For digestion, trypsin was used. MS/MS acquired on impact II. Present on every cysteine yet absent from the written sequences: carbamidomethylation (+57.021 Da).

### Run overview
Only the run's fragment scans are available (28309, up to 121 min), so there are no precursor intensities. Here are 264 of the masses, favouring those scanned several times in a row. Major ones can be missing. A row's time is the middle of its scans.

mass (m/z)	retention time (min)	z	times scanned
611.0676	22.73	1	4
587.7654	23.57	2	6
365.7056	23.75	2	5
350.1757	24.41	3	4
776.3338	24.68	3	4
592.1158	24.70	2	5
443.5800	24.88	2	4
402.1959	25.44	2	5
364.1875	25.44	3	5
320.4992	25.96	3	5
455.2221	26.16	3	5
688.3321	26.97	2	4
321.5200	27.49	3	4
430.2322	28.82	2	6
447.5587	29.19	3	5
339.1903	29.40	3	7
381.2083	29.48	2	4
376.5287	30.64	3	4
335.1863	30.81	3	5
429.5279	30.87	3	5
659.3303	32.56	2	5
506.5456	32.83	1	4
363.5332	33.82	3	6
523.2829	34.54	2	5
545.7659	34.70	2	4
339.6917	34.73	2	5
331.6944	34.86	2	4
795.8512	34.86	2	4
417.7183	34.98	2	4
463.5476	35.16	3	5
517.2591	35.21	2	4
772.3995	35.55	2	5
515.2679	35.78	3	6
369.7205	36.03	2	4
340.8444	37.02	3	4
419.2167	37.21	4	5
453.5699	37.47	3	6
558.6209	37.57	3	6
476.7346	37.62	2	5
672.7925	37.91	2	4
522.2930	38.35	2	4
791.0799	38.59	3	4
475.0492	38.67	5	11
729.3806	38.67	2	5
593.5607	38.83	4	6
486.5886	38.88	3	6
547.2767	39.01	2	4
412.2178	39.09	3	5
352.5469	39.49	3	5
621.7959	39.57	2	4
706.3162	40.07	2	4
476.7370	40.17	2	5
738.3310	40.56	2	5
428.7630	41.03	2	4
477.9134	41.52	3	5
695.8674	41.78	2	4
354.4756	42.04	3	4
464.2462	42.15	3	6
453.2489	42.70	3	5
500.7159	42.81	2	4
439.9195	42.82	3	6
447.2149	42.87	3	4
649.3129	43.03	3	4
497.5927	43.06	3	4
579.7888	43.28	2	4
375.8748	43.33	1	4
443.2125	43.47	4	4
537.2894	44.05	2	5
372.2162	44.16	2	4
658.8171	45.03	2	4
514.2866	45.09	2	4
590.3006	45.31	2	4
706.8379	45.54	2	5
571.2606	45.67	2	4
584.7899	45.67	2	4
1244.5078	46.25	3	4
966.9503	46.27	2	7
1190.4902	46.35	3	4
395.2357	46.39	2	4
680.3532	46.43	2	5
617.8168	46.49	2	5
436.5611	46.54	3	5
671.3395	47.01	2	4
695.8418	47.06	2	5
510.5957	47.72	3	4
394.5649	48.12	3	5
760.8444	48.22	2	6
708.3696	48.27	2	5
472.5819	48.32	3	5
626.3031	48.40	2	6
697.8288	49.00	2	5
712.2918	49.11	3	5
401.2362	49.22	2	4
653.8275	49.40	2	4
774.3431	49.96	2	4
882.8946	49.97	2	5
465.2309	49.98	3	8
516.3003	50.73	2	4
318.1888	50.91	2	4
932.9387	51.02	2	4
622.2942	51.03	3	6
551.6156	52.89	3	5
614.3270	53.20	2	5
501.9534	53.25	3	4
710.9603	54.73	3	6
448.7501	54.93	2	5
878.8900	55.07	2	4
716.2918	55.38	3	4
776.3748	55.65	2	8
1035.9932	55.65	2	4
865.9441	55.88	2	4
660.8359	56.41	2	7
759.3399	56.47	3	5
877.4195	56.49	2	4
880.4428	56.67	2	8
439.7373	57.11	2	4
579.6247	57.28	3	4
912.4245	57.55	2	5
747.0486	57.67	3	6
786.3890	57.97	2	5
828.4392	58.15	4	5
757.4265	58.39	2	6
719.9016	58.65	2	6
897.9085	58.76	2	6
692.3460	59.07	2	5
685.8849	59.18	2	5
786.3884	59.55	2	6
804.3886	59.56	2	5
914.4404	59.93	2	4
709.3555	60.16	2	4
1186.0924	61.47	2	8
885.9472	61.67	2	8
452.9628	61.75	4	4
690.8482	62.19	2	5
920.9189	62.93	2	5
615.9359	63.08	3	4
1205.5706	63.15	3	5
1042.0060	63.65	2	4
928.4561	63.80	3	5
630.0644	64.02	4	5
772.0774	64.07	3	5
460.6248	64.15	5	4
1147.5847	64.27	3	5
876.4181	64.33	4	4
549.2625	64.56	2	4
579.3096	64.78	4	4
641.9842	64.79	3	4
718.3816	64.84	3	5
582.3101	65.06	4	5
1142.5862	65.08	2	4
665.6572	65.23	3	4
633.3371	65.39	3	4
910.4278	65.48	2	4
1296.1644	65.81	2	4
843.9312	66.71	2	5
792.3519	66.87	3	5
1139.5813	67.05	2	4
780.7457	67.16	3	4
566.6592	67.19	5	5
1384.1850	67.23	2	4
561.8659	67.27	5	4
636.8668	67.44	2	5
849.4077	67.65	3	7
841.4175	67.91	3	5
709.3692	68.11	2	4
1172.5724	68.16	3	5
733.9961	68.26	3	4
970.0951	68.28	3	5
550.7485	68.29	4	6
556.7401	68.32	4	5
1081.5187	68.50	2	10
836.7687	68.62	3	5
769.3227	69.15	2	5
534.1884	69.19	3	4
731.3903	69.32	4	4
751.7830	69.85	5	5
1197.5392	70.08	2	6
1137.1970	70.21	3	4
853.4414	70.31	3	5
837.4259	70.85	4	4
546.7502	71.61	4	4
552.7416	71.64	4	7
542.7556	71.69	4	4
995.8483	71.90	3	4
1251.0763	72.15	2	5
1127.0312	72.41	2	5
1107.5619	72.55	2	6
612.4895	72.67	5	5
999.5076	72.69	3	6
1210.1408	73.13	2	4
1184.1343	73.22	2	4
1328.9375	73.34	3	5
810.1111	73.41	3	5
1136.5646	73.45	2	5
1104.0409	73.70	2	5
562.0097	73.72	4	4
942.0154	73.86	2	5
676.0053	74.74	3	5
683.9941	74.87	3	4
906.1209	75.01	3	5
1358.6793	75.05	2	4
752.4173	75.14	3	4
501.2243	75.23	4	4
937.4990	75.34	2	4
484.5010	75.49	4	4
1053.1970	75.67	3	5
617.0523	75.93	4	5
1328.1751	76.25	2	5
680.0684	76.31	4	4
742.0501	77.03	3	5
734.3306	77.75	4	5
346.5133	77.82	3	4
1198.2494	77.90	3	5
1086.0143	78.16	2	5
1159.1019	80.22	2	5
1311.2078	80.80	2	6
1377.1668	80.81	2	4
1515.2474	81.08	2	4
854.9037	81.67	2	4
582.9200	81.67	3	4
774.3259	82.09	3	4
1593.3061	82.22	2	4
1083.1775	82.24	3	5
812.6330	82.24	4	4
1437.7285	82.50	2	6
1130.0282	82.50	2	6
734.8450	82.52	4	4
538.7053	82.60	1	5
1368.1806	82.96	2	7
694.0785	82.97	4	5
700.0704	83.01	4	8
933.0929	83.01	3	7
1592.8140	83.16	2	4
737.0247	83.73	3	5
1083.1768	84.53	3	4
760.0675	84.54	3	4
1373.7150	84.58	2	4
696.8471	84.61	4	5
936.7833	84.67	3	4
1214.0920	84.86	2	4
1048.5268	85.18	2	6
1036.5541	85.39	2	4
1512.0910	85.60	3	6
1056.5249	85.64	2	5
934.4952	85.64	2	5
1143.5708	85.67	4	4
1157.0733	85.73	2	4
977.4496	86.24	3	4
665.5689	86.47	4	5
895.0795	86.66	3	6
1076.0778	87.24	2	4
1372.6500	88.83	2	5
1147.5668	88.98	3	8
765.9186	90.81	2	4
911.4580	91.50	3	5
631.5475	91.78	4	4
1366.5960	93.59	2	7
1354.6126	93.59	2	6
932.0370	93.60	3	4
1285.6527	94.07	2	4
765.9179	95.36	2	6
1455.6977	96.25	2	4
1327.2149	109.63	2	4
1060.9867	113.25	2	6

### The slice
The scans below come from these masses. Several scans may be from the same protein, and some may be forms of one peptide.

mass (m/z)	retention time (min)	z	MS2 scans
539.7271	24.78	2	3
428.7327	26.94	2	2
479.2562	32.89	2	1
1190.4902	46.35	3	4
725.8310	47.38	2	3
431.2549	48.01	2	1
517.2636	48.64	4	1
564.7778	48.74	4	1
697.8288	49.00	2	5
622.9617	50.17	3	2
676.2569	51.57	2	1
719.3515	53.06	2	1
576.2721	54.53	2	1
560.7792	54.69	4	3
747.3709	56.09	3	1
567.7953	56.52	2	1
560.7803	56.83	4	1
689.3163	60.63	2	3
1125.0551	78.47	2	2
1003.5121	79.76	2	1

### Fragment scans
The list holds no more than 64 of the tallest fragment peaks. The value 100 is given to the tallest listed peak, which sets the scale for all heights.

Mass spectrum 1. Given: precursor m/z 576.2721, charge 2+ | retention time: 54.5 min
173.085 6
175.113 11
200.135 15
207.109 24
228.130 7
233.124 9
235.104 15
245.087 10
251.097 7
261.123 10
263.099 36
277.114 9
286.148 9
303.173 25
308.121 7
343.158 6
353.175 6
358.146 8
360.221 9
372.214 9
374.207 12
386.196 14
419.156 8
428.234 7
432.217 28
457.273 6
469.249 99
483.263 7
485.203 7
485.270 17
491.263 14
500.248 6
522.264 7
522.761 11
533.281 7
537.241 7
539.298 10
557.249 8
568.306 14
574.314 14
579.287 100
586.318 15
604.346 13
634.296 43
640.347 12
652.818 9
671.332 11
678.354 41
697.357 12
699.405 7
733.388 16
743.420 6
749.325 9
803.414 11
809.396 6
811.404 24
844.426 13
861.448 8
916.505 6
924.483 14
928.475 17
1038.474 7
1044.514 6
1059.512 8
Ranking:
- LDGGMVFEAGR [high]
Fragment matches: 303.173: y(3) +AGR, 432.217: y(4) +E, 579.287: y(5) +F, 678.354: y(6) +V, 809.396: y(7) +M, 1038.474: y(10) +DGG, 343.158: b(4), 286.148: y(3)-NH3

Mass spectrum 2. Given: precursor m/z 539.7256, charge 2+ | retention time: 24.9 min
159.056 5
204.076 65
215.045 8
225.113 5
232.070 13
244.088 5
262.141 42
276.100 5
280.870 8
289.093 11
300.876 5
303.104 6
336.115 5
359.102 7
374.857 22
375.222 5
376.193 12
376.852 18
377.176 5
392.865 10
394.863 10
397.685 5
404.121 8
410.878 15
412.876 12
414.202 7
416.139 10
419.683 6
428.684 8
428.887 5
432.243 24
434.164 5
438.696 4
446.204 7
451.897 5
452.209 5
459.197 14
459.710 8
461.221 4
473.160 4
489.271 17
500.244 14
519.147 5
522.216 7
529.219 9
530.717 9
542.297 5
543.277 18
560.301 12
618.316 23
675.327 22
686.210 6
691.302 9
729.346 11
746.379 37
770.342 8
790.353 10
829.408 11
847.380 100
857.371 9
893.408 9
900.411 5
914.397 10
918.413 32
Ranking:
- CAGDDQGLDK [very high]
Fragment matches: 262.141: y(2) +DK, 375.222: y(3) +L, 432.243: y(4) +G, 560.301: y(5) +Q, 675.327: y(6) +D, 790.353: y(7) +D, 847.380: y(8) +G, 918.413: y(9) +A, 459.710: y(9)++, 289.093: b(3) +CAG, 404.121: b(4) +D, 519.147: b(5) +D, 543.277: y(5)-NH3, 686.210: b(7)-H2O, 530.717: p-H2O++, 416.139: int. GDDQ

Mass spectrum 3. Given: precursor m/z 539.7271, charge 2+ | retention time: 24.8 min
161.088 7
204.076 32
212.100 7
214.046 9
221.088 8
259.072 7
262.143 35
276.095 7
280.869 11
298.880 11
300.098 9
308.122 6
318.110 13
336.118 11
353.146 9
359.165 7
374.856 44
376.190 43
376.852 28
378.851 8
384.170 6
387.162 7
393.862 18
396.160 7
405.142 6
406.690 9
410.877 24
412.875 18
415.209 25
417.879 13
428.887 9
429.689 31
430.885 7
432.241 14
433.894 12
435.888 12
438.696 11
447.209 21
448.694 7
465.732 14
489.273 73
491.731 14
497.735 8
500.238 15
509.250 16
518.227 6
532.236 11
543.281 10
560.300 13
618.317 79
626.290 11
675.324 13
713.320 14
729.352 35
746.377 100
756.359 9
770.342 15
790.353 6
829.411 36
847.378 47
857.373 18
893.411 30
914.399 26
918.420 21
The same precursor as scan 2 and at about the same time. Recurring here: that scan's y(2), y(4), y(5), y(6), y(7), y(8) and y(9).
Ranking:
- CAGDDQGLDK [high]
Fragment matches: 262.143: y(2) +DK, 432.241: y(4) +GL, 560.300: y(5) +Q, 675.324: y(6) +D, 790.353: y(7) +D, 847.378: y(8) +G, 918.420: y(9) +A, 415.209: y(4)-NH3, 543.281: y(5)-NH3, 387.162: y(7)-NH3++, 204.076: a(2)

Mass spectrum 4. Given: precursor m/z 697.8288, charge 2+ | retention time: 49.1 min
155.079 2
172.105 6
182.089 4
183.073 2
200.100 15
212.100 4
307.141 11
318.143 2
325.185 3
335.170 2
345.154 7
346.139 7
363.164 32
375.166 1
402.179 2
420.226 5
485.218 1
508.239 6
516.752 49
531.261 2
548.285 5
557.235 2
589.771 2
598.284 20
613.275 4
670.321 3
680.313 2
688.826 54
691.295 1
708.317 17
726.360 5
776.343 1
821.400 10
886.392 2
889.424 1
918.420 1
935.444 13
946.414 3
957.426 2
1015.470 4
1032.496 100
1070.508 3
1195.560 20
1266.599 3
Ranking:
- QAYPNLCQLCK [very high]
Fragment matches: 307.141: y(2) +CK, 420.226: y(3) +L, 548.285: y(4) +Q, 708.317: y(5) +C, 821.400: y(6) +L, 935.444: y(7) +N, 1032.496: y(8) +P, 516.752: y(8)++, 1195.560: y(9) +Y, 598.284: y(9)++, 1266.599: y(10) +A, 363.164: b(3) +QAY, 531.261: y(4)-NH3, 691.295: y(5)-NH3, 918.420: y(7)-NH3, 1015.470: y(8)-NH3, 508.239: y(8)-NH3++, 589.771: y(9)-NH3++, 345.154: b(3)-H2O, 346.139: b(3)-NH3, 557.235: b(5)-NH3, 670.321: b(6)-NH3, 957.426: b(8)-H2O, 1070.508: b(9)-H2O, 335.170: a(3), 688.826: p-H2O++, 325.185: int. PNL, 375.166: int. YPN, 402.179: int. LCQ, 485.218: int. PNLC, 613.275: int. PNLCQ, 726.360: int. PNLCQL

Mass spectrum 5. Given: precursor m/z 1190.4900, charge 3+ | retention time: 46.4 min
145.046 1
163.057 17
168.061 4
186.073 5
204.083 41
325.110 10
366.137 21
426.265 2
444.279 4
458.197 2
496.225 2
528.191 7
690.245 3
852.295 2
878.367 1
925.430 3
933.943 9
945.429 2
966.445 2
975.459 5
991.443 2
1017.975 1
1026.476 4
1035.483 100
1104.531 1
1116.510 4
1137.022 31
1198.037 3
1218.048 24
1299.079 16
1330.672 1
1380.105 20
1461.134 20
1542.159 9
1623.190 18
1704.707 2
Ranking:
- ADRDQYELLCLN[Glycan:HexNAc2Hex8]NSR [high]
Fragment matches: 458.197: b(4), 878.367: b(7) +QYE, 991.443: b(8) +L, 496.225: b(8)++, 1104.531: b(9) +L, 186.073: HexNAc-H2O oxonium, 204.083: HexNAc oxonium, 366.137: HexHexNAc oxonium, 528.191: Hex2HexNAc oxonium, 933.943: Y0++, 1035.483: Y1++, 1137.022: Y2++, 1218.048: Y3++, 1299.079: Y4++, 1380.105: Y5++

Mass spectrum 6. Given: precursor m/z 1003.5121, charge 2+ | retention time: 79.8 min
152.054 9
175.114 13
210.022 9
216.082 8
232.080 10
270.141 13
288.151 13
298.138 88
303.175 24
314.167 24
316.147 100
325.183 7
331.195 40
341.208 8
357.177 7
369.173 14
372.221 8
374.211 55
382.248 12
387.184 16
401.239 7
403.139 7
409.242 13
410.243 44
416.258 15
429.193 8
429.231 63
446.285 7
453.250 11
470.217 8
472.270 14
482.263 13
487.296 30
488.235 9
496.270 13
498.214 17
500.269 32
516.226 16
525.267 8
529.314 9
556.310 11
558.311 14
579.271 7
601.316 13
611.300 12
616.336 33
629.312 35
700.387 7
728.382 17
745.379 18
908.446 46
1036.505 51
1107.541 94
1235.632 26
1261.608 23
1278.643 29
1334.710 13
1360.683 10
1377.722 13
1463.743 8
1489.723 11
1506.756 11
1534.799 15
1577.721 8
Ranking:
- NSIIDEVKAQYEEIAQR [very high]
Fragment matches: 303.175: y(2) +QR, 374.211: y(3) +A, 487.296: y(4) +I, 616.336: y(5) +E, 745.379: y(6) +E, 908.446: y(7) +Y, 1036.505: y(8) +Q, 1107.541: y(9) +A, 1235.632: y(10) +K, 1334.710: y(11) +V, 1463.743: y(12) +E, 298.138: b(3)-NH3, 410.243: b(4)-H2O, 525.267: b(5)-H2O, 314.167: int. EIA, 429.231: int. SIID

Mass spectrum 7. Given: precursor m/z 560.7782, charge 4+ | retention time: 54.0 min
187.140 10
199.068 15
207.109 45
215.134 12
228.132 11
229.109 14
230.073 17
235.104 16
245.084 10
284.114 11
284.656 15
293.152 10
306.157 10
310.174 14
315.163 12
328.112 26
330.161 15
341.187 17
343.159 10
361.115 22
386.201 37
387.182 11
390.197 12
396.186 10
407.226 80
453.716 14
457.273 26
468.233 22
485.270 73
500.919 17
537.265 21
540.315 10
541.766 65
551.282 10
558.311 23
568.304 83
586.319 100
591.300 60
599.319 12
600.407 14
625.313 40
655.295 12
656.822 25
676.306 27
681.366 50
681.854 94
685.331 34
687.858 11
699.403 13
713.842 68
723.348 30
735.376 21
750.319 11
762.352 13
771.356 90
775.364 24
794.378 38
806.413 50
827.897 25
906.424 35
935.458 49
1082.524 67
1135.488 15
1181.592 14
Ranking:
- KADAVTLDGGMVFEAGRDPYK [very high]
Fragment matches: 310.174: y(2) +YK, 407.226: y(3) +P, 735.376: y(6) +GRD, 806.413: y(7) +A, 935.458: y(8) +E, 468.233: y(8)++, 1082.524: y(9) +F, 541.766: y(9)++, 1181.592: y(10) +V, 591.300: y(10)++, 656.822: y(11)++ +M, 685.331: y(12)++ +G, 713.842: y(13)++ +G, 771.356: y(14)++ +D, 827.897: y(15)++ +L, 315.163: b(3) +KAD, 386.201: b(4) +A, 485.270: b(5) +V, 586.319: b(6) +T, 699.403: b(7) +L, 293.152: y(2)-NH3, 762.352: y(14)-H2O++, 568.304: b(6)-H2O, 284.656: b(6)-H2O++, 457.273: a(5), 343.159: int. LDGG, 361.115: int. DGGM

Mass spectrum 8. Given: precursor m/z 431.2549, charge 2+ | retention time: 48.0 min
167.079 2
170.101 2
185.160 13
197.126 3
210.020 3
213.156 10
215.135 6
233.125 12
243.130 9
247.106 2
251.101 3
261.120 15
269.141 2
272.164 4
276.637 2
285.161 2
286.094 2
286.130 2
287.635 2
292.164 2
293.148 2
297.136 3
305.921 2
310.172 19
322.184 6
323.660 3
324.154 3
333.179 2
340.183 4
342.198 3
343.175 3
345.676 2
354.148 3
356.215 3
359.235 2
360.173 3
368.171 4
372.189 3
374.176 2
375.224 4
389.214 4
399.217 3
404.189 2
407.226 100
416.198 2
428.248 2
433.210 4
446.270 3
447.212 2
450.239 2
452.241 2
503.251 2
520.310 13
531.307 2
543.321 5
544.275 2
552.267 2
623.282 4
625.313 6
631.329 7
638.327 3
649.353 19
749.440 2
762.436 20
Ranking:
- LVELPYK [high]
Fragment matches: 310.172: y(2) +YK, 407.226: y(3) +P, 520.310: y(4) +L, 649.353: y(5) +E, 213.156: b(2) +LV, 342.198: b(3) +E, 292.164: y(2)-H2O, 293.148: y(2)-NH3, 389.214: y(3)-H2O, 631.329: y(5)-H2O, 185.160: a(2), 215.135: int. EL-CO, 233.125: int. PY-CO, 243.130: int. EL, 261.120: int. PY, 340.183: int. ELP

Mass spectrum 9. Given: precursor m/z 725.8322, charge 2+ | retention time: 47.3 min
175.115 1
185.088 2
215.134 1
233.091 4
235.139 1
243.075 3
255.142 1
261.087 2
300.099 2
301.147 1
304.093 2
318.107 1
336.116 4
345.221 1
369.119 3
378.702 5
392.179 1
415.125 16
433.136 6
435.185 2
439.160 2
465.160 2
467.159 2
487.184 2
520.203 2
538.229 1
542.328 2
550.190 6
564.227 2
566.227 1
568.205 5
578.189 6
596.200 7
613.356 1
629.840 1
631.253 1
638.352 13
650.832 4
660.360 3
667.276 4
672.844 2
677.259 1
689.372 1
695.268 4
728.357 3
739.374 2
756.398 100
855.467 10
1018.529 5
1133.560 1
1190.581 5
Ranking:
- EMGREEEKWEK [low]
Fragment matches: 1133.560: y(8), 1190.581: y(9) +G, 261.087: b(2) +EM, 318.107: b(3) +G, 243.075: b(2)-H2O, 300.099: b(3)-H2O, 233.091: a(2)

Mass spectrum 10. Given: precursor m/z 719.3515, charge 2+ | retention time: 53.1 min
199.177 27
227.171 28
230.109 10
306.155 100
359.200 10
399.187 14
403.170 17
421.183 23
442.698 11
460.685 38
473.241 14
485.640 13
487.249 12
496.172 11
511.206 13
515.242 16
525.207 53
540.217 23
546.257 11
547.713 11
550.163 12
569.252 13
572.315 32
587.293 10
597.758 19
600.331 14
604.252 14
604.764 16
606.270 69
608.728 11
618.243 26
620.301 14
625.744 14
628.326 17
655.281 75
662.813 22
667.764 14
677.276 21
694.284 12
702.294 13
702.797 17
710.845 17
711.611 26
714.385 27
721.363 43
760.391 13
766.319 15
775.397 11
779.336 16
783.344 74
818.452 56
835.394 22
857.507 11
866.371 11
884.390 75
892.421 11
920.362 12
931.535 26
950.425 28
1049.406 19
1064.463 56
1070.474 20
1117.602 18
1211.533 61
Ranking:
- LLFNDNTECLAK [very high]
Fragment matches: 620.301: y(5), 835.394: y(7) +NT, 950.425: y(8) +D, 1064.463: y(9) +N, 1211.533: y(10) +F, 606.270: y(10)++, 662.813: y(11)++ +L, 597.758: y(10)-NH3++, 199.177: a(2), 710.845: p-NH3++

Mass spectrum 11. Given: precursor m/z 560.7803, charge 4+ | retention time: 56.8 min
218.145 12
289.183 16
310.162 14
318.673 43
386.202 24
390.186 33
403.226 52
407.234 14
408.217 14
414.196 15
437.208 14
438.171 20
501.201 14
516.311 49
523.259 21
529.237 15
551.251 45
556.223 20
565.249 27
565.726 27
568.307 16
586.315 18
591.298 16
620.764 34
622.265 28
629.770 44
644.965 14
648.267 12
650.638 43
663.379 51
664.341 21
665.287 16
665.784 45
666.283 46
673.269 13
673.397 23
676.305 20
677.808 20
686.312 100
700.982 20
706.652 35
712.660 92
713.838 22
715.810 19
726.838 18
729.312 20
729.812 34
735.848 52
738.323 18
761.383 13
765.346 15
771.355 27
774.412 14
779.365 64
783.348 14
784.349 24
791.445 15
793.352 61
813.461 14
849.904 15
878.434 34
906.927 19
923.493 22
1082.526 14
Same precursor as scan 7, but 3 min later. Recurring here: scan 7's b(4), b(6), y(3), y(9), y(10)++, y(13)++ and y(14)++.
Ranking:
- KADAVTLDGGMVFEAGRDPYK [high]
Fragment matches: 407.234: y(3) +PYK, 1082.526: y(9), 591.298: y(10)++ +V, 713.838: y(13)++ +GGM, 771.355: y(14)++ +D, 878.434: y(16)++ +TL, 386.202: b(4), 586.315: b(6) +VT, 568.307: b(6)-H2O

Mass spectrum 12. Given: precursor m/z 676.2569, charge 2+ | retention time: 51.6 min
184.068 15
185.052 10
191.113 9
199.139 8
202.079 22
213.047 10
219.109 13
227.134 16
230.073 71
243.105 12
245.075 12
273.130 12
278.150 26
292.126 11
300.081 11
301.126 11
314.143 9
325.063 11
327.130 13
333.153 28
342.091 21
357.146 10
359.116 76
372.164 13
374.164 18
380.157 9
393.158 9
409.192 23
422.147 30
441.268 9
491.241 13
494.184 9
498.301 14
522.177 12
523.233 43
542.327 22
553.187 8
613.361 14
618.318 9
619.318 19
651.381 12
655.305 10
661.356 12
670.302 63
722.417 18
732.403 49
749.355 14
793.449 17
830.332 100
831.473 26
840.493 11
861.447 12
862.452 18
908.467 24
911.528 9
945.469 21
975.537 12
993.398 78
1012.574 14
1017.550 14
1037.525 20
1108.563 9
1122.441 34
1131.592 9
Ranking:
- NDEYCFNMMK [very high]
Fragment matches: 278.150: y(2) +MK, 409.192: y(3) +M, 523.233: y(4) +N, 670.302: y(5) +F, 830.332: y(6) +C, 993.398: y(7) +Y, 1122.441: y(8) +E, 230.073: b(2) +ND, 359.116: b(3) +E, 522.177: b(4) +Y, 213.047: b(2)-NH3, 342.091: b(3)-NH3, 202.079: a(2), 494.184: a(4), 245.075: int. DE, 393.158: int. FNM, 422.147: int. CFN, 553.187: int. CFNM
Another precursor seems to contribute: AGNAEDAAYLLSR, charge 2, m/z 675.84; its peaks: 243.105: b(3), 314.143: b(4), 651.381: y(5), 722.417: y(6), 793.449: y(7), 1037.525: y(9), 1108.563: y(10)

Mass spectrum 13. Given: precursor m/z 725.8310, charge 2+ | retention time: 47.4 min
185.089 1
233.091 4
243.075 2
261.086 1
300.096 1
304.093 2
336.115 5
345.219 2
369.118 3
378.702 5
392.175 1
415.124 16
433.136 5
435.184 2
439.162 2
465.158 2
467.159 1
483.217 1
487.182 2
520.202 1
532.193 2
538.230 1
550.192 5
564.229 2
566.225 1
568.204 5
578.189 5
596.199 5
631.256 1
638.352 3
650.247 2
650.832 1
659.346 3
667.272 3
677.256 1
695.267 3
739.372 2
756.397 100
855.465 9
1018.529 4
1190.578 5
Ranking:
- EMGREEEKWEK [low]
Fragment matches: 1190.578: y(9), 261.086: b(2) +EM, 243.075: b(2)-H2O, 300.096: b(3)-H2O, 233.091: a(2)

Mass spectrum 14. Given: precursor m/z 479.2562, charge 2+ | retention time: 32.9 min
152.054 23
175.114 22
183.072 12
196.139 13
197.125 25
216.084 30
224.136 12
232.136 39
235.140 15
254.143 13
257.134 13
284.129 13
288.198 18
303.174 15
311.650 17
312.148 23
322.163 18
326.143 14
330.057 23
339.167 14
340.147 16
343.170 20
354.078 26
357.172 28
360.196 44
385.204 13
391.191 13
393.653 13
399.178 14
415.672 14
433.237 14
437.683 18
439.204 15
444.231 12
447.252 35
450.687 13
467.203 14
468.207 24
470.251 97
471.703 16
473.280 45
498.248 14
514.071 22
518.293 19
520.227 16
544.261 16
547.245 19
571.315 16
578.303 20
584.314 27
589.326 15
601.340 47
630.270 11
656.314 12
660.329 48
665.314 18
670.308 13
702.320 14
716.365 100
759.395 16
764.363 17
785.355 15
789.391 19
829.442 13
Ranking:
- QLDQLQGR [very high]
Fragment matches: 175.114: y(1) +R, 232.136: y(2) +G, 360.196: y(3) +Q, 473.280: y(4) +L, 601.340: y(5) +Q, 716.365: y(6) +D, 829.442: y(7) +L, 357.172: b(3) +QLD, 343.170: y(3)-NH3, 584.314: y(5)-NH3, 224.136: b(2)-H2O, 339.167: b(3)-H2O, 340.147: b(3)-NH3, 468.207: b(4)-NH3, 470.251: p-H2O++

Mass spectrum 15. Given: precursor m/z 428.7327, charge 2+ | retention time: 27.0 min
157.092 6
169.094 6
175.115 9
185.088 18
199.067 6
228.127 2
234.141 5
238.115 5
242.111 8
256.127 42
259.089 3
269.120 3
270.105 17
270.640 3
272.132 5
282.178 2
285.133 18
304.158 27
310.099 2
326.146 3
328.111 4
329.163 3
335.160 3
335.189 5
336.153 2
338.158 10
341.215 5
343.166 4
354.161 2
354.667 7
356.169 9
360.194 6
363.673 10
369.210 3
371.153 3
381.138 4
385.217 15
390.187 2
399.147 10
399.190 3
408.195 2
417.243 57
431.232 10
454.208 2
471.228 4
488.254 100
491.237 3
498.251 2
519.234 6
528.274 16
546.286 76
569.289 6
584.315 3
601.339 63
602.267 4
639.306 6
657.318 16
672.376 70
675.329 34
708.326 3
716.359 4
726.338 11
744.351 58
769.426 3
Ranking:
- SPALGAANR [very high]
Fragment matches: 175.115: y(1) +R, 360.194: y(3) +AN, 431.232: y(4) +A, 488.254: y(5) +G, 601.339: y(6) +L, 672.376: y(7) +A, 769.426: y(8) +P, 385.217: y(8)++, 185.088: b(2) +SP, 256.127: b(3) +A, 369.210: b(4) +L, 272.132: y(2)-NH3, 343.166: y(3)-NH3, 471.228: y(5)-NH3, 584.315: y(6)-NH3, 238.115: b(3)-H2O, 341.215: a(4), 282.178: int. PAL
Another precursor seems to contribute: HFAYTSK, charge 2, m/z 427.21; its peaks: 234.141: y(2), 285.133: b(2), 335.189: y(3), 356.169: b(3), 498.251: y(4), 519.234: b(4), 569.289: y(5), 716.359: y(6)

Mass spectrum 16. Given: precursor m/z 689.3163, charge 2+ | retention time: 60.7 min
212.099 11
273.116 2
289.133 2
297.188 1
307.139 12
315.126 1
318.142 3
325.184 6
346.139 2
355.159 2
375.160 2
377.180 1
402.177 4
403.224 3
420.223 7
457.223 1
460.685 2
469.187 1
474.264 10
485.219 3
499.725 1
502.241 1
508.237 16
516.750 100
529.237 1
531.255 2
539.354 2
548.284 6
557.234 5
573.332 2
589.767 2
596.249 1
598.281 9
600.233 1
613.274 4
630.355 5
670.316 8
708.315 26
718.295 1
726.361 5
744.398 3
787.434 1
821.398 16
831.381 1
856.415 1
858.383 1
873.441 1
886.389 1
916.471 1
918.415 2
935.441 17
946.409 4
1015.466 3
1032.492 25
Against scan 4, this peptide measures about 17.03 Da lighter. Recurring here: scan 4's y(3), y(4), y(5), y(6), y(7), y(8), y(8)++ and y(9)++. Moved by the same mass: scan 4's b(3) to 346.139.
Ranking:
- [Gln->pyro-Glu]-QAYPNLCQLCK [very high]
Fragment matches: 307.139: y(2) +CK, 420.223: y(3) +L, 548.284: y(4) +Q, 708.315: y(5) +C, 821.398: y(6) +L, 935.441: y(7) +N, 1032.492: y(8) +P, 516.750: y(8)++, 598.281: y(9)++ +Y, 346.139: b(3) +[Gln->pyro-Glu]-QAY, 557.234: b(5) +PN, 670.316: b(6) +L, 289.133: y(2)-H2O, 531.255: y(4)-NH3, 918.415: y(7)-NH3, 1015.466: y(8)-NH3, 508.237: y(8)-NH3++, 589.767: y(9)-NH3++, 318.142: a(3), 529.237: a(5), 325.184: int. PNL, 402.177: int. LCQ, 485.219: int. PNLC, 613.274: int. PNLCQ, 726.361: int. PNLCQL

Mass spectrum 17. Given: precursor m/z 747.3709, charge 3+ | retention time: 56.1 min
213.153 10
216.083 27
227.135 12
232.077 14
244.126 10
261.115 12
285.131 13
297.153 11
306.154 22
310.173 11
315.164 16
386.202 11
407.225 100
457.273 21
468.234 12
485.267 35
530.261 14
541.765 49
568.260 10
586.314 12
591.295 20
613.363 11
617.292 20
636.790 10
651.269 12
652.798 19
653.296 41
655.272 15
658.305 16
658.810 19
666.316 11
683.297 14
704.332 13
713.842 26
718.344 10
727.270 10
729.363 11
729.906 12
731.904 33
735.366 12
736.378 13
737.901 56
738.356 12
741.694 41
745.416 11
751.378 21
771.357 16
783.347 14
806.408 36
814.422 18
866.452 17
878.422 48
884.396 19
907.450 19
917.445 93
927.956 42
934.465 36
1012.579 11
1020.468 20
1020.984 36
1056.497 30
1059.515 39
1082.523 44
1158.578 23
The same neutral mass as scan 11, in a different charge state. Shared peaks include scan 11's b(4), b(6), y(3), y(9), y(10)++, y(13)++, y(14)++ and y(16)++.
Ranking:
- KADAVTLDGGMVFEAGRDPYK [very high]
Fragment matches: 310.173: y(2) +YK, 407.225: y(3) +P, 735.366: y(6) +GRD, 806.408: y(7) +A, 468.234: y(8)++ +E, 1082.523: y(9) +F, 541.765: y(9)++, 591.295: y(10)++ +V, 713.842: y(13)++ +GGM, 771.357: y(14)++ +D, 878.422: y(16)++ +TL, 927.956: y(17)++ +V, 1020.984: y(19)++ +DA, 1056.497: y(20)++ +A, 315.164: b(3) +KAD, 386.202: b(4) +A, 485.267: b(5) +V, 586.314: b(6) +T, 814.422: b(8) +LD, 1059.515: b(11) +GGM, 530.261: b(11)++, 1158.578: b(12) +V, 917.445: b(18)++, 718.344: y(6)-NH3, 297.153: b(3)-H2O, 457.273: a(5), 741.694: p-NH3+++

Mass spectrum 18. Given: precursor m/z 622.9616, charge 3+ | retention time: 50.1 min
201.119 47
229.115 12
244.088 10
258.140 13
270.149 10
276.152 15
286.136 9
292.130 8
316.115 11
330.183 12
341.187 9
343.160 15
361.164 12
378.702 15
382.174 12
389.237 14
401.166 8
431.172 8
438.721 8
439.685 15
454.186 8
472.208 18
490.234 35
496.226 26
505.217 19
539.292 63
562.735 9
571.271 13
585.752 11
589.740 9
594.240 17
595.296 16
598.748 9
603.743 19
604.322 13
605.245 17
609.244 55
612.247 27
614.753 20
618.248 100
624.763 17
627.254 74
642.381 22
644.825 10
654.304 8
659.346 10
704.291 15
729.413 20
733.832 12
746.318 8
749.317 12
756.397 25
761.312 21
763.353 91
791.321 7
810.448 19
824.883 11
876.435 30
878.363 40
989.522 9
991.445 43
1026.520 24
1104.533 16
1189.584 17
Ranking:
- ADRDQYELLCLNNSR [high]
Fragment matches: 490.234: y(4), 763.353: y(6) +CL, 382.174: y(6)++, 876.435: y(7) +L, 438.721: y(7)++, 989.522: y(8) +L, 749.317: b(6), 878.363: b(7) +E, 439.685: b(7)++, 991.445: b(8) +L, 496.226: b(8)++, 1104.533: b(9) +L, 746.318: y(6)-NH3, 431.172: b(7)-NH3++

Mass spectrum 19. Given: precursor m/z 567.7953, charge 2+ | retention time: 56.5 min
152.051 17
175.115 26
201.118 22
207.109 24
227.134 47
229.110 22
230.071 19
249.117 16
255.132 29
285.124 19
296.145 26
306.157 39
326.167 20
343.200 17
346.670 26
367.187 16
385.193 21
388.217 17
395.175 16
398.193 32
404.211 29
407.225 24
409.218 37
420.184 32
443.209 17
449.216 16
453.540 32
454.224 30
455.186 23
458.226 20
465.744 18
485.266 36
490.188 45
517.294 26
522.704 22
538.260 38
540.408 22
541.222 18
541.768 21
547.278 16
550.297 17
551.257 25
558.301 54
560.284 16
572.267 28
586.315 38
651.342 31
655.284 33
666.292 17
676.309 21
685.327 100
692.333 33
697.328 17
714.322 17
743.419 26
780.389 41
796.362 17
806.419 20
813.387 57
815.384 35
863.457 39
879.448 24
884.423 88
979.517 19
Ranking: unassigned

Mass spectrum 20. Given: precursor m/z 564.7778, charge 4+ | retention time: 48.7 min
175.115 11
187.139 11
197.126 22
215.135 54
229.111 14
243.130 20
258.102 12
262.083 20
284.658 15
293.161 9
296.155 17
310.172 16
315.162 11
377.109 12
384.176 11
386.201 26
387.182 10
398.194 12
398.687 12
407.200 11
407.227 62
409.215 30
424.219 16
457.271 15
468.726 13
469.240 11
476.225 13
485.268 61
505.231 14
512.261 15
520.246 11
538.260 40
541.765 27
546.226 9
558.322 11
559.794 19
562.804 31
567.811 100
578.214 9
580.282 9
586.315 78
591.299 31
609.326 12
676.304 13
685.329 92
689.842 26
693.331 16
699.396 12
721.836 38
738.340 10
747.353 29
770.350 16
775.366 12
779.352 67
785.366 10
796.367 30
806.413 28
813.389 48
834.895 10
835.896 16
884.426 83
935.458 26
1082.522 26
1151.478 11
Compared with scan 11, the neutral mass is about 15.99 Da heavier. Recurring here: that scan's b(4), b(6), y(3), y(9) and y(10)++. Shifted by that mass, divided by the ion's charge: that scan's y(13)++ to 721.836, y(14)++ to 779.352.
Ranking:
- KADAVTLDGGM[Oxidation]VFEAGRDPYK [very high]
Fragment matches: 310.172: y(2) +YK, 407.227: y(3) +P, 806.413: y(7), 935.458: y(8) +E, 1082.522: y(9) +F, 541.765: y(9)++, 591.299: y(10)++ +V, 693.331: y(12)++ +GM[Oxidation], 721.836: y(13)++ +G, 779.352: y(14)++ +D, 835.896: y(15)++ +L, 315.162: b(3) +KAD, 386.201: b(4) +A, 485.268: b(5) +V, 586.315: b(6) +T, 699.396: b(7) +L, 538.260: b(11)++, 505.231: y(4)-NH3, 689.842: y(13)-CH4SO++, 747.353: y(14)-CH4SO++, 770.350: y(14)-H2O++, 284.658: b(6)-H2O++, 457.271: a(5), 558.322: a(6), 262.083: int. GGM[Oxidation], 377.109: int. DGGM[Oxidation]
Another precursor seems to contribute: ELAQFEAYR, charge 2, m/z 563.78; its peaks: 409.215: y(3), 685.329: y(5), 813.389: y(6), 884.426: y(7)

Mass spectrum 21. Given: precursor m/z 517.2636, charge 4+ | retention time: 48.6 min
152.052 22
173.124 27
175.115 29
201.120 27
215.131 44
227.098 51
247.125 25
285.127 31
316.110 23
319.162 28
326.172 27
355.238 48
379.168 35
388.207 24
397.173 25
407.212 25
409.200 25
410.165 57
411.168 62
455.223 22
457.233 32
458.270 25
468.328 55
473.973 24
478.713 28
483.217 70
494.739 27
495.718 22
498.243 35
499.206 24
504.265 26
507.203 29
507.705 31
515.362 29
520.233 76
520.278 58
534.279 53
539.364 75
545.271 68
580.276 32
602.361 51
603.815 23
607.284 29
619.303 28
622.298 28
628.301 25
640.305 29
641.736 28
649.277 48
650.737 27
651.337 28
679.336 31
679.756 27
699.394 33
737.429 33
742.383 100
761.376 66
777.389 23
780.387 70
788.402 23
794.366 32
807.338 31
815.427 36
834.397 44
Ranking:
- RVVIACEGNPEVPVHFDK [high]
Fragment matches: 409.200: y(3) +FDK, 742.383: y(6) +PVH, 534.279: y(9)++ +PEV, 355.238: b(3) +RVV, 468.328: b(4) +I, 539.364: b(5) +A, 699.394: b(6) +C, 628.301: y(5)-NH3

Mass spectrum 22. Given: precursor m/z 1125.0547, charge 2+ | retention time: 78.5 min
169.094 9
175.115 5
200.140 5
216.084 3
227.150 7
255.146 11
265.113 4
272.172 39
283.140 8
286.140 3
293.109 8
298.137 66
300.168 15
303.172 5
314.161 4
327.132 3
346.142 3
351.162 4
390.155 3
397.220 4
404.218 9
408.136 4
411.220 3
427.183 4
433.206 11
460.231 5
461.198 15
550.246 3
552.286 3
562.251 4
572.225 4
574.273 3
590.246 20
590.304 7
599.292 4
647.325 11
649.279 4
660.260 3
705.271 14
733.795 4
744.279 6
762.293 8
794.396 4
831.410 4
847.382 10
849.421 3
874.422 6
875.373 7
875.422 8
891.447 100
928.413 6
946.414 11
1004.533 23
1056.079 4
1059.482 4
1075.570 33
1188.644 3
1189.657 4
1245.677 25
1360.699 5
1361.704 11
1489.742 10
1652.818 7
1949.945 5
Ranking:
- WLPAEYEDGLALPFGWTQR [very high]
Fragment matches: 303.172: y(2) +QR, 404.218: y(3) +T, 590.304: y(4) +W, 647.325: y(5) +G, 794.396: y(6) +F, 891.447: y(7) +P, 1004.533: y(8) +L, 1075.570: y(9) +A, 1188.644: y(10) +L, 1245.677: y(11) +G, 1360.699: y(12) +D, 1489.742: y(13) +E, 1652.818: y(14) +Y, 1949.945: y(17) +PAE, 300.168: b(2) +WL, 397.220: b(3) +P, 874.422: y(7)-NH3, 272.172: a(2), 286.140: int. DGL, 411.220: int. LPAE, 590.246: int. PAEYE, 705.271: int. PAEYED, 1189.657: y(10) 13C

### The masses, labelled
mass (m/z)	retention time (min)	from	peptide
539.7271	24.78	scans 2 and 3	CAGDDQGLDK
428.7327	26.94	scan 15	SPALGAANR
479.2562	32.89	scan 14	QLDQLQGR
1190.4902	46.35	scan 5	ADRDQYELLCLN[Glycan:HexNAc2Hex8]NSR
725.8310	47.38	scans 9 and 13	EMGREEEKWEK (uncertain)
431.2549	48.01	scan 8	LVELPYK
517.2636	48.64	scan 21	RVVIACEGNPEVPVHFDK
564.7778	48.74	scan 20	KADAVTLDGGM[Oxidation]VFEAGRDPYK
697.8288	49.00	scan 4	QAYPNLCQLCK
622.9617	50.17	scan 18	ADRDQYELLCLNNSR
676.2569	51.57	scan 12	NDEYCFNMMK
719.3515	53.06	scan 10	LLFNDNTECLAK
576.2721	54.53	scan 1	LDGGMVFEAGR
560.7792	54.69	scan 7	KADAVTLDGGMVFEAGRDPYK
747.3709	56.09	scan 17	KADAVTLDGGMVFEAGRDPYK
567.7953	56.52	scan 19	unassigned
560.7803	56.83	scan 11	KADAVTLDGGMVFEAGRDPYK
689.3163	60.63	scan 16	[Gln->pyro-Glu]-QAYPNLCQLCK
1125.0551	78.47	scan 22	WLPAEYEDGLALPFGWTQR
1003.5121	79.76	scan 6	NSIIDEVKAQYEEIAQR